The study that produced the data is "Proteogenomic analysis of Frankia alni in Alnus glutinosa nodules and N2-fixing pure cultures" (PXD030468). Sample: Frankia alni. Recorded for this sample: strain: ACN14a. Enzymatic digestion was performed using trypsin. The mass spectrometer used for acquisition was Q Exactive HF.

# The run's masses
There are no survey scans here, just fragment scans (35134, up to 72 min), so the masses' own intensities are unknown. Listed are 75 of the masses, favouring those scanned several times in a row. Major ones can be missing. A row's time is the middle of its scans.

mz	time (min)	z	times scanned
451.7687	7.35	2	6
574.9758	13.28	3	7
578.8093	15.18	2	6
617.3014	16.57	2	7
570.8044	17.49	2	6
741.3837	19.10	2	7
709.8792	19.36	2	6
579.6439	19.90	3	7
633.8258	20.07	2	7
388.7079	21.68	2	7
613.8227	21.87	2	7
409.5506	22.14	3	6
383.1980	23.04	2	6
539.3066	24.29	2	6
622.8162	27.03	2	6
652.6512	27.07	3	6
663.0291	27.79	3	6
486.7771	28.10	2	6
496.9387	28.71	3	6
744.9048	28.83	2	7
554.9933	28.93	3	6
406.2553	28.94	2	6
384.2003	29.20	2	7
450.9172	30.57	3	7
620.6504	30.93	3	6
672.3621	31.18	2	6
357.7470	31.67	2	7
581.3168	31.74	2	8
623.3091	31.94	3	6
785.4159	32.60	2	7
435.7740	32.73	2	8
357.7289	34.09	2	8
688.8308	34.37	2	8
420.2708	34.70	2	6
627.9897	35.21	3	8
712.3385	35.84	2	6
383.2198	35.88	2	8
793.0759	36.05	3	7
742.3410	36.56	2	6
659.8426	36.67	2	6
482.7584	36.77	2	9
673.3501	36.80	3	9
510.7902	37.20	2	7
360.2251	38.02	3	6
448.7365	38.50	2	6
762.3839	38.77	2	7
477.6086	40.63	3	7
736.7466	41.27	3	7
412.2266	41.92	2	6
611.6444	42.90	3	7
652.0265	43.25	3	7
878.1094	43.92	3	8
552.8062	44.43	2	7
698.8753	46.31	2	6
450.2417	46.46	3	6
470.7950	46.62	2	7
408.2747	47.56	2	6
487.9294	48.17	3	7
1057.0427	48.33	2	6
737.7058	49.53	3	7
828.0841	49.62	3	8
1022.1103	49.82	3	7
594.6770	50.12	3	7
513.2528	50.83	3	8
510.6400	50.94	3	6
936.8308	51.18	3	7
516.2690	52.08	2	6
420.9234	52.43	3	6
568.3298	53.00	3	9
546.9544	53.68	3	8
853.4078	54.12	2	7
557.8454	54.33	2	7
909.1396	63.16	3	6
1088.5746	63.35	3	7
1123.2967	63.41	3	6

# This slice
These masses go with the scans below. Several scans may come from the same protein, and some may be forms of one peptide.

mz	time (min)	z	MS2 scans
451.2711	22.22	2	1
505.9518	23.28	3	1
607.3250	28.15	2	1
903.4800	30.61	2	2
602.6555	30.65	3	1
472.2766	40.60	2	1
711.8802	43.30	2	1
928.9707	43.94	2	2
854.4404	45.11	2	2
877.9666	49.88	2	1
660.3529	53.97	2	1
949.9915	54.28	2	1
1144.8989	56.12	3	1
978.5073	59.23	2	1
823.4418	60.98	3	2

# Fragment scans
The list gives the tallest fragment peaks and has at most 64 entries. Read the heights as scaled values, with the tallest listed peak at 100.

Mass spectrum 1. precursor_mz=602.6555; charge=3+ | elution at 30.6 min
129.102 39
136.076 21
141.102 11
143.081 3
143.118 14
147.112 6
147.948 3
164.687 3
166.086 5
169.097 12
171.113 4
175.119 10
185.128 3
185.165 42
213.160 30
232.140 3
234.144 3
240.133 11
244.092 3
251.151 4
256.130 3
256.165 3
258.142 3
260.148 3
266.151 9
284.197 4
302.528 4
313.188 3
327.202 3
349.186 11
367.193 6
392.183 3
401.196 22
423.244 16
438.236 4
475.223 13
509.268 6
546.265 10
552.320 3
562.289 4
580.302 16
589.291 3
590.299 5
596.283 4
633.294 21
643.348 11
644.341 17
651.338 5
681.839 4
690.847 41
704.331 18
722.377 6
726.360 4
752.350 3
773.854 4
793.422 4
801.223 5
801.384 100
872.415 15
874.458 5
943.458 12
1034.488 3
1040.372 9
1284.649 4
Proposed peptides:
1. VIAAAPPATAAAPASAGGERG, 99%
Protein: Aspartate--tRNA(Asp/Asn) ligase (aspS, Q0RRF5)
Marked peaks: 141.102 AP-CO internal; 143.081 AA internal; 169.097 AP internal; 185.128 IA internal; 185.165 a2; 213.160 b2; 232.140 y2; 240.133 AAP internal; 244.092 GGE internal; 256.130 PAS internal; 256.165 IAA internal; 266.151 APP internal; 284.197 b3; 327.202 IAAA internal; 401.196 y9++; 438.236 PPATA internal; 475.223 y5; 509.268 PPATAA internal; 546.265 y6; 633.294 y7; 681.839 y16-H2O++; 690.847 y16++; 704.331 y8; 726.360 y17++; 801.384 y9; 872.415 y10; 943.458 y11

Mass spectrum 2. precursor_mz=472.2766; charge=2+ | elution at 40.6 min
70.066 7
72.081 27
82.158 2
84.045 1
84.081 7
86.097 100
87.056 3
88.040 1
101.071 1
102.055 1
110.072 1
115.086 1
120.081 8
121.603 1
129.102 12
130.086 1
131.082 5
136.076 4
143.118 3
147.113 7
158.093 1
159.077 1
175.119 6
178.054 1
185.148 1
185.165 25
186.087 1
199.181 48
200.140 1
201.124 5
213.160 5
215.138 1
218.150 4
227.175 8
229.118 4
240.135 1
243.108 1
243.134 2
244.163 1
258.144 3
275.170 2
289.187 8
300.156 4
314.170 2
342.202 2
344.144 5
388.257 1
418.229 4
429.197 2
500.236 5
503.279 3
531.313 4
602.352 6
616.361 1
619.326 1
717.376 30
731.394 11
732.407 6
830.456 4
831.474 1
Proposed peptides:
1. LLDALEAAK, 99%
Protein: Flavoprotein domain-containing protein (FRAAL5517, Q0REG0)
Marked peaks: 84.045 Imm-E-H2O; 84.081 Imm-K-NH3; 86.097 Imm-L/I; 88.040 Imm-D; 102.055 Imm-E; 129.102 y1-H2O; 130.086 y1-NH3; 147.113 y1; 199.181 a2; 200.140 y2-H2O; 201.124 y2-NH3; 215.138 LE-CO internal; 218.150 y2; 227.175 b2; 229.118 LD internal; 243.134 LE internal; 289.187 y3; 300.156 LDA internal; 314.170 ALE internal; 342.202 b3; 418.229 y4; 429.197 DALE internal; 531.313 y5; 602.352 y6; 717.376 y7; 830.456 y8

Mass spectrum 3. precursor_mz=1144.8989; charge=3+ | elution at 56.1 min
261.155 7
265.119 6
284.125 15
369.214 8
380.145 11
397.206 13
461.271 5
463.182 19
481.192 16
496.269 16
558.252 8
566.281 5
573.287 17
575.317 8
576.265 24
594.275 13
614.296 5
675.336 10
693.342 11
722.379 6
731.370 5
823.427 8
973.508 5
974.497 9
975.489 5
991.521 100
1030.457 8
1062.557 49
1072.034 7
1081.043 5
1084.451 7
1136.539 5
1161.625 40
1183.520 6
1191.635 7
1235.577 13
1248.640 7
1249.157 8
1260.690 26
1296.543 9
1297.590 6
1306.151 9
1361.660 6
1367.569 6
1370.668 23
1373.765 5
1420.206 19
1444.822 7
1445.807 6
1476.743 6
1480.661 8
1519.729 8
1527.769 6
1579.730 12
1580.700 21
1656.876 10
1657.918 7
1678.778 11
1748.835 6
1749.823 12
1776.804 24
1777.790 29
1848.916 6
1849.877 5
Proposed peptides:
1. SEYTLVEDDNEERPVPDAIVVAPATFNTVNK, 99%
Protein: Flavoprotein domain-containing protein (FRAAL5517, Q0REG0)
Marked peaks: 261.155 y2; 265.119 YT internal; 284.125 PDA internal; 380.145 b3; 397.206 PDAI internal; 461.271 y4; 463.182 b4-H2O; 481.192 b4; 496.269 y9++; 566.281 a5; 575.317 y5; 576.265 b5-H2O; 594.275 b5; 675.336 b6-H2O; 693.342 b6; 722.379 y6; 823.427 y7; 973.508 y9-H2O; 974.497 y9-NH3; 991.521 y9; 1030.457 b18++; 1062.557 y10; 1136.539 b20++; 1161.625 y11; 1248.640 y23++; 1260.690 y12; 1306.151 y24++; 1361.660 y25-H2O++; 1370.668 y25++; 1373.765 y13; 1420.206 y26++; 1444.822 y14; 1476.743 y27++; 1656.876 y16; 1776.804 b15

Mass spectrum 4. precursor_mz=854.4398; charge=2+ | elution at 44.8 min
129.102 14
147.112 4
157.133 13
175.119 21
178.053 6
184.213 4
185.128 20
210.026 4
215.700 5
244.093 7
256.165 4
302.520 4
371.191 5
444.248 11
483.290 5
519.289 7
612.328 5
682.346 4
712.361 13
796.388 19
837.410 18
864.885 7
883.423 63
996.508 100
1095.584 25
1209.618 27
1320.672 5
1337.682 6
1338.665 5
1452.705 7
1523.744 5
Proposed peptides:
1. IAADQNVLSNYTSGVR, 99%
Protein: O-acyltransferase WSD1 C-terminal domain-containing protein (FRAAL3613, Q0RJQ6)
Marked peaks: 157.133 a2; 175.119 y1; 185.128 b2; 244.093 DQ internal; 256.165 b3; 371.191 b4; 519.289 y5; 682.346 y6; 712.361 b7; 796.388 y7; 883.423 y8; 996.508 y9; 1095.584 y10; 1209.618 y11; 1337.682 y12; 1452.705 y13; 1523.744 y14

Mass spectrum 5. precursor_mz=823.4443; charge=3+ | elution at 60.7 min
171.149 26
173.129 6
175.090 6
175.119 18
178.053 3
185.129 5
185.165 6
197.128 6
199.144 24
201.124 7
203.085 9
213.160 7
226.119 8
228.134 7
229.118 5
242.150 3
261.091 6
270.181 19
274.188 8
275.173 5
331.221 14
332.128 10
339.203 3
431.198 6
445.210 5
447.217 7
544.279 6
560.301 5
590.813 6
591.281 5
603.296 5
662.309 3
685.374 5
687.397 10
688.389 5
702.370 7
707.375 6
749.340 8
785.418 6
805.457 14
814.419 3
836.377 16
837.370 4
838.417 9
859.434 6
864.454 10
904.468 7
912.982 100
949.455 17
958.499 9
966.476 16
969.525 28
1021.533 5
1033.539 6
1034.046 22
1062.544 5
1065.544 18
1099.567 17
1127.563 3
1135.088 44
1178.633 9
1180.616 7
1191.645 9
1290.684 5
Proposed peptides:
1. VVAMELPSAAEVAGLLGGDAIGDRR selected as M+1, 99%
Protein: O-acyltransferase WSD1 C-terminal domain-containing protein (FRAAL3613, Q0RJQ6)
Marked peaks: 171.149 a2; 175.090 AM-CO internal; 175.119 y1; 185.129 AI internal; 199.144 b2; 201.124 EV-CO internal; 203.085 AM internal; 228.134 VAG internal; 229.118 EV internal; 242.150 AGL internal; 261.091 ME internal; 270.181 b3; 331.221 y2; 332.128 AME internal; 431.198 VAME internal; 445.210 AMEL internal; 685.374 y14++; 687.397 y6; 785.418 y16++; 859.434 y8; 864.454 y18++; 904.468 y19-NH3++; 912.982 y19++; 1034.046 y21++; 1099.567 y22++; 1135.088 y23++

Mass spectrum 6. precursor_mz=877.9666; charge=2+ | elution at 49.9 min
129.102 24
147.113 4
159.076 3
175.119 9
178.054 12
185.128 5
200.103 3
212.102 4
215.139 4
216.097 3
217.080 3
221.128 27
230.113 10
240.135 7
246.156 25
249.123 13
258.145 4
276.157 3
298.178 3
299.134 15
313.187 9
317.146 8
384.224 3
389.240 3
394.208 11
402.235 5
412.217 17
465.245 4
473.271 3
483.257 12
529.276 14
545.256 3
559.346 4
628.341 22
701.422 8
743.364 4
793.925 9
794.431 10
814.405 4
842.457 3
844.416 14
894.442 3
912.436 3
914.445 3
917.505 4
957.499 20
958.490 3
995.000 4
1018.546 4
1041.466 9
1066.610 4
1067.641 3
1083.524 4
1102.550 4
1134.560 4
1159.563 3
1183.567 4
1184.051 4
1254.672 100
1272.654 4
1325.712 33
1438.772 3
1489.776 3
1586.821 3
Proposed peptides:
1. TGASIAPTVLTDVPADAR, 99%
Protein: Succinate-semialdehyde dehydrogenase I, NADP-dependent (FRAAL6082, Q0RCW8)
Marked peaks: 159.076 b2; 175.119 y1; 185.128 IA internal; 212.102 b3-H2O; 215.139 LT internal; 216.097 GAS internal; 217.080 TD internal; 230.113 b3; 246.156 y2; 298.178 PTV internal; 299.134 b4-H2O; 317.146 b4; 412.217 b5-H2O; 483.257 b6-H2O; 529.276 y5; 628.341 y6; 743.364 y7; 844.416 y8; 957.499 y9; 1254.672 y12; 1325.712 y13

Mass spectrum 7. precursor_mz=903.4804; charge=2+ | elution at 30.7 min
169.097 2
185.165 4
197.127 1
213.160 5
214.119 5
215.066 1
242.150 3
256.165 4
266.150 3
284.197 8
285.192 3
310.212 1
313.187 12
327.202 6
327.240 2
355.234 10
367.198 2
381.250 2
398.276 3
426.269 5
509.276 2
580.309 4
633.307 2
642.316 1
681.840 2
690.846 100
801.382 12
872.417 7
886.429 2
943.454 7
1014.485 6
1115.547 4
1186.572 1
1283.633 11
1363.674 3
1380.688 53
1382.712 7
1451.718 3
The same neutral mass as scan 1, at another charge and at about the same time. Shared peaks include that scan's b2, b3, y7, y9, y10, y11 and y16++.
Proposed peptides:
1. VIAAAPPATAAAPASAGGERG, 99%
Protein: Aspartate--tRNA(Asp/Asn) ligase (aspS, Q0RRF5)
Marked peaks: 169.097 AP internal; 185.165 a2; 213.160 b2; 214.119 AAA internal; 256.165 IAA internal; 266.150 APP internal; 284.197 b3; 327.202 IAAA internal; 327.240 a4; 355.234 b4; 367.198 PPAT internal; 398.276 a5; 426.269 b5; 633.307 y7; 642.316 y15++; 681.840 y16-H2O++; 690.846 y16++; 801.382 y9; 872.417 y10; 943.454 y11; 1014.485 y12; 1115.547 y13; 1186.572 y14; 1283.633 y15; 1363.674 y16-NH3; 1380.688 y16; 1451.718 y17

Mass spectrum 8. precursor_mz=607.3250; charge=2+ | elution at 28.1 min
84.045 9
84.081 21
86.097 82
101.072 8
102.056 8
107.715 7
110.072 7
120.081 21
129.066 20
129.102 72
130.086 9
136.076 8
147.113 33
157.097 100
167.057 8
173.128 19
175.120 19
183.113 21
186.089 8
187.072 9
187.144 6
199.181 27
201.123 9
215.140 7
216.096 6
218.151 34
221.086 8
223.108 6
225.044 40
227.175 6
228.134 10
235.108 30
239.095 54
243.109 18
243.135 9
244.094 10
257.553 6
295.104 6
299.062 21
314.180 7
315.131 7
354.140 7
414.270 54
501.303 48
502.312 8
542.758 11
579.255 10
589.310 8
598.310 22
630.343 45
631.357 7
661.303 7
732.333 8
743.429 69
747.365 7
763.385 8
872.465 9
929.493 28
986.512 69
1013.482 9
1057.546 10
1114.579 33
Proposed peptides:
1. VGAGGELESPVAK, 99%
Protein: Aspartate--tRNA(Asp/Asn) ligase (aspS, Q0RRF5)
Marked peaks: 84.045 Imm-E-H2O; 84.081 Imm-K-NH3; 86.097 Imm-L/I; 101.072 GA-CO internal; 102.056 Imm-E; 129.066 GA internal; 129.102 a2; 130.086 y1-NH3; 147.113 y1; 157.097 b2; 186.089 GAG internal; 187.072 GE internal; 201.123 y2-NH3; 215.140 EL-CO internal; 218.151 y2; 228.134 b3; 243.109 GAGG internal; 243.135 EL internal; 244.094 GGE internal; 315.131 AGGE internal; 414.270 y4; 501.303 y5; 598.310 parent-H2O++; 630.343 y6; 743.429 y7; 872.465 y8; 929.493 y9; 986.512 y10; 1057.546 y11; 1114.579 y12

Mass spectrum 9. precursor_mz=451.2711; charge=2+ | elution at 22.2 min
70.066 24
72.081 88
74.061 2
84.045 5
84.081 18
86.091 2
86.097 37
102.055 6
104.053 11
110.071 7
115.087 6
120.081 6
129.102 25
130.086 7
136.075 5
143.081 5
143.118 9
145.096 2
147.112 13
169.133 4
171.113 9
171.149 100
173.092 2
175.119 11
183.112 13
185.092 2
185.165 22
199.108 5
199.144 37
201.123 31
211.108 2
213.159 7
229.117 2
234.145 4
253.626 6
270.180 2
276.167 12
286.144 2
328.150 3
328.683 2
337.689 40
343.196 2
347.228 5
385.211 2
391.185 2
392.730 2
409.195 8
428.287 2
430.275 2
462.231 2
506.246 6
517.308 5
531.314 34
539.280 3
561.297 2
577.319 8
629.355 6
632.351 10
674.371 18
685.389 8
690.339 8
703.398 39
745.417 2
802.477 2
Proposed peptides:
1. VVATPSSLK, 80%
Protein: Flavoprotein domain-containing protein (FRAAL5517, Q0REG0), if the peptide is right
Marked peaks: 70.066 Imm-P; 72.081 Imm-V; 74.061 Imm-T; 84.081 Imm-K-NH3; 86.097 Imm-L/I; 129.102 y1-H2O; 130.086 y1-NH3; 143.118 VA-CO internal; 145.096 AT-CO internal; 147.112 y1; 171.113 VA internal; 171.149 a2; 173.092 AT internal; 183.112 SL-H2O internal; 185.092 PS internal; 199.108 TP internal; 199.144 b2; 201.123 SL internal; 270.180 b3; 343.196 y7-H2O++; 347.228 y3; 392.730 y8-H2O++; 531.314 y5; 685.389 y7-H2O; 703.398 y7
Apparently also in the isolation window: RHDPVLDTQLR, charge 3, m/z 450.58; its peaks: 175.119 y1; 409.195 b3; 506.246 b4; 517.308 y4; 745.417 y6

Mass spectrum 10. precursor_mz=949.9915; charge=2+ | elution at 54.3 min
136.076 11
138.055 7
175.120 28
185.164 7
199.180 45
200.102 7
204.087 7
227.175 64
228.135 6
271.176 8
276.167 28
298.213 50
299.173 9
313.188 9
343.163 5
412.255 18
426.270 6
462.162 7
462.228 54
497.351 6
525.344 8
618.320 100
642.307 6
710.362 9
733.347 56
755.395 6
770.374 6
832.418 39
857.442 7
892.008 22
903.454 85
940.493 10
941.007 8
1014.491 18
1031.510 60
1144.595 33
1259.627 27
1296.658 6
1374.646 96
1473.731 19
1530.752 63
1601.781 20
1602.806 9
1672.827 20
Proposed peptides:
1. LLAAGVDDLQAVDGVGETR, 99%
Protein: DNA integrity scanning protein DisA (disA, Q0RBN2)
Marked peaks: 175.120 y1; 199.180 a2; 200.102 QA internal; 227.175 b2; 228.135 AGV internal; 276.167 y2; 298.213 b3; 299.173 QAV internal; 313.188 LQA internal; 343.163 AGVD internal; 412.255 LQAV internal; 426.270 b5; 462.228 y4; 525.344 b6; 618.320 y6; 733.347 y7; 755.395 b8; 832.418 y8; 903.454 y9; 1014.491 y10-NH3; 1031.510 y10; 1144.595 y11; 1259.627 y12; 1374.646 y13; 1473.731 y14; 1530.752 y15; 1601.781 y16; 1672.827 y17

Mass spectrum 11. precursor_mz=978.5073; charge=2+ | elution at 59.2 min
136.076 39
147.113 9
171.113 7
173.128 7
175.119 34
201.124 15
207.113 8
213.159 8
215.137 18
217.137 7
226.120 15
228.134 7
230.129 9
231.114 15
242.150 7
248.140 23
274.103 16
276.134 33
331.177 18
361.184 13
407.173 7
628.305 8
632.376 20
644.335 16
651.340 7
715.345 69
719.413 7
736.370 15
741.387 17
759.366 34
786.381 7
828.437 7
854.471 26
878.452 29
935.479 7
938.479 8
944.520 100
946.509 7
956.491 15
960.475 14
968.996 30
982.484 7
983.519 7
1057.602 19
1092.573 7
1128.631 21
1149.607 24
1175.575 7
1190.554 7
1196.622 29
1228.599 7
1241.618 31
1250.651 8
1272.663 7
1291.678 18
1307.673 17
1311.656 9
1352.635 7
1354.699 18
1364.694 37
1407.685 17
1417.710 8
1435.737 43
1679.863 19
Proposed peptides:
1. QFPGSFYALPQSPQLFK selected as M+1, 75%
Protein: Aspartate--tRNA(Asp/Asn) ligase (aspS, Q0RRF5), if the peptide is right
Marked peaks: 136.076 Imm-Y; 147.113 y1; 248.140 a2; 276.134 b2; 632.376 y5; 719.413 y6; 944.520 y8; 968.996 parent-H2O++; 1057.602 y9; 1128.631 y10; 1679.863 y15

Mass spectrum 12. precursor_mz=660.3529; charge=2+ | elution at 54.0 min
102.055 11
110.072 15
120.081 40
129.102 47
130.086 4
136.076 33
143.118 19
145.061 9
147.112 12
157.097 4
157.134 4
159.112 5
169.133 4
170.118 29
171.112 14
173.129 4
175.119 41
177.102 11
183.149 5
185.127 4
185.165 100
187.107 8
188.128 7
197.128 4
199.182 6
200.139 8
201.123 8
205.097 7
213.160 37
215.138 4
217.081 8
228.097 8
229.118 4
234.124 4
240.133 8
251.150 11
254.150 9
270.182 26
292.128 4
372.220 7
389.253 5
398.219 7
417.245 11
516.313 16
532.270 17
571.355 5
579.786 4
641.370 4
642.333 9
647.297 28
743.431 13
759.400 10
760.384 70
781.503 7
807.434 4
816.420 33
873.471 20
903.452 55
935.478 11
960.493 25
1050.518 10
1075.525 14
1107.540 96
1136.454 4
Proposed peptides:
1. VIGFSGGADILDR, 99%
Protein: DNA integrity scanning protein DisA (disA, Q0RBN2)
Marked peaks: 120.081 Imm-F; 143.118 IG-CO internal; 171.112 IG internal; 175.119 y1; 177.102 GF-CO internal; 185.165 a2; 201.123 DI-CO internal; 205.097 GF internal; 213.160 b2; 229.118 DI internal; 270.182 b3; 292.128 GFS internal; 389.253 a4; 417.245 b4; 516.313 y4; 759.400 y7; 816.420 y8; 903.452 y9; 1050.518 y10; 1107.540 y11
Apparently also in the isolation window: GSTDSILDDLER, charge 2, m/z 660.82; its peaks: 145.061 b2; 532.270 y4; 647.297 y5; 760.384 y6; 873.471 y7; 960.493 y8; 1075.525 y9

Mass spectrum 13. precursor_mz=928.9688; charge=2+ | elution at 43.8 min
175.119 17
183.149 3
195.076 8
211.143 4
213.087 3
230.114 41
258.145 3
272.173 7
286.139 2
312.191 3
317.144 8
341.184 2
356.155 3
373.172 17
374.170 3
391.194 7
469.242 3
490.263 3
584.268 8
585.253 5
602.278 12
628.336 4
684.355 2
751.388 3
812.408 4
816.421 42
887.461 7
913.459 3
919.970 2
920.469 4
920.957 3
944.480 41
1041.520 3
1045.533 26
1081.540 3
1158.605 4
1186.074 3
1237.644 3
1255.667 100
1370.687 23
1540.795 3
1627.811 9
Proposed peptides:
1. TQSGLDPLTGAPTQVTDR, 99%
Protein: Aspartate--tRNA(Asp/Asn) ligase (aspS, Q0RRF5)
Marked peaks: 175.119 y1; 183.149 PL-CO internal; 211.143 PL internal; 213.087 b2-NH3; 230.114 b2; 258.145 SGL internal; 286.139 GLD internal; 312.191 PLT internal; 317.144 b3; 356.155 b4-H2O; 373.172 SGLD internal; 374.170 b4; 391.194 y3; 469.242 b5-H2O; 490.263 y4; 584.268 b6-H2O; 585.253 b6-NH3; 602.278 b6; 628.336 y12++; 812.408 b8; 816.421 y7; 887.461 y8; 913.459 b9; 919.970 parent-H2O++; 920.469 parent-NH3++; 944.480 y9; 1041.520 b11; 1045.533 y10; 1158.605 y11; 1237.644 y12-H2O; 1255.667 y12; 1370.687 y13; 1540.795 y15; 1627.811 y16

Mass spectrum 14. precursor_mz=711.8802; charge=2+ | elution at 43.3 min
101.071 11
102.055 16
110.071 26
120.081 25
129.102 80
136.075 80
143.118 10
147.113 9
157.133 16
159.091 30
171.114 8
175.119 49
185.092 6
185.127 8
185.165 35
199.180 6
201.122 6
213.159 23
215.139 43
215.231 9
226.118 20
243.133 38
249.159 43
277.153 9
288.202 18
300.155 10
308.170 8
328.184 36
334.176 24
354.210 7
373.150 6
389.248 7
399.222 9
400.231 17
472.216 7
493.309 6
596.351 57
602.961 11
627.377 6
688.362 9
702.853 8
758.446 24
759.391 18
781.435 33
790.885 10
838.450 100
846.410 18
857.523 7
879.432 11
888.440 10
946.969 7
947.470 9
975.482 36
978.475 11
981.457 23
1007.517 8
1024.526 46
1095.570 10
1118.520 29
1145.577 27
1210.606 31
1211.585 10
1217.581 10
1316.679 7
Proposed peptides:
1. VLDAWGGQPVGPAR, 99%
Protein: O-acyltransferase WSD1 C-terminal domain-containing protein (FRAAL3613, Q0RJQ6)
Marked peaks: 101.071 Imm-Q; 159.091 Imm-W; 175.119 y1; 185.165 a2; 213.159 b2; 226.118 GPA internal; 300.155 LDA internal; 328.184 b3; 373.150 DAW internal; 399.222 b4; 400.231 y4; 596.351 y6; 781.435 y8; 838.450 y9; 1007.517 y10-NH3; 1024.526 y10; 1095.570 y11; 1210.606 y12

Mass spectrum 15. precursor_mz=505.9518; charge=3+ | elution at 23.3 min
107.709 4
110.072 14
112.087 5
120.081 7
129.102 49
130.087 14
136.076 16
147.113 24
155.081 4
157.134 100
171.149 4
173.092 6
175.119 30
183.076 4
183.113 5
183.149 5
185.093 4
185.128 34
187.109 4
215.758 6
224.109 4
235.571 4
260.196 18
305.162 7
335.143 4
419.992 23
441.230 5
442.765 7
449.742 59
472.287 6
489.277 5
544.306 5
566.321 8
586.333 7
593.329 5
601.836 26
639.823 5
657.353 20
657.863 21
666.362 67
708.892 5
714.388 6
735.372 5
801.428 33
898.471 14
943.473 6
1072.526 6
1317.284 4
Proposed peptides: unidentified

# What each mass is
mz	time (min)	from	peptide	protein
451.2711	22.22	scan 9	VVATPSSLK (uncertain)	Flavoprotein domain-containing protein (Q0REG0), if the peptide is right
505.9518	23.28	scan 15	no label	-
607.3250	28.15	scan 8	VGAGGELESPVAK	aspS
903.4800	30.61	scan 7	VIAAAPPATAAAPASAGGERG	aspS
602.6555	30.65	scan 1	VIAAAPPATAAAPASAGGERG	aspS
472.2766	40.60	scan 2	LLDALEAAK	Flavoprotein domain-containing protein (Q0REG0)
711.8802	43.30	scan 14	VLDAWGGQPVGPAR	O-acyltransferase WSD1 C-terminal domain-containing protein (Q0RJQ6)
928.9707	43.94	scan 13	TQSGLDPLTGAPTQVTDR	aspS
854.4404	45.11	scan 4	IAADQNVLSNYTSGVR	O-acyltransferase WSD1 C-terminal domain-containing protein (Q0RJQ6)
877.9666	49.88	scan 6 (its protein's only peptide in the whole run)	TGASIAPTVLTDVPADAR	Succinate-semialdehyde dehydrogenase I, NADP-dependent (Q0RCW8) (rests on one peptide)
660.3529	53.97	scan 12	VIGFSGGADILDR	disA
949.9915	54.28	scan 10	LLAAGVDDLQAVDGVGETR	disA
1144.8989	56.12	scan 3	SEYTLVEDDNEERPVPDAIVVAPATFNTVNK	Flavoprotein domain-containing protein (Q0REG0)
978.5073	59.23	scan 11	QFPGSFYALPQSPQLFK selected as M+1 (uncertain)	aspS, if the peptide is right
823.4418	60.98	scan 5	VVAMELPSAAEVAGLLGGDAIGDRR selected as M+1	O-acyltransferase WSD1 C-terminal domain-containing protein (Q0RJQ6)

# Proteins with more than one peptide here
- Scans 1, 7, 8 and 13: 3 peptides of Aspartate--tRNA(Asp/Asn) ligase (aspS, Q0RRF5). These scans cover residues 373-385, 572-589 and 598-618 of its 618 residues. Scan 11 may belong here too.
- Scans 2 and 3: 2 peptides of Flavoprotein domain-containing protein (FRAAL5517, Q0REG0). These scans cover residues 63-93 and 174-182 of its 184 residues. Scan 9 may belong here too.
- Scans 4, 5 and 14: 3 peptides of O-acyltransferase WSD1 C-terminal domain-containing protein (FRAAL3613, Q0RJQ6). These scans cover residues 117-141, 236-249 and 308-323 of its 482 residues.
- Scans 10 and 12: 2 peptides of DNA integrity scanning protein DisA (disA, Q0RBN2). These scans cover residues 274-286 and 320-338 of its 359 residues.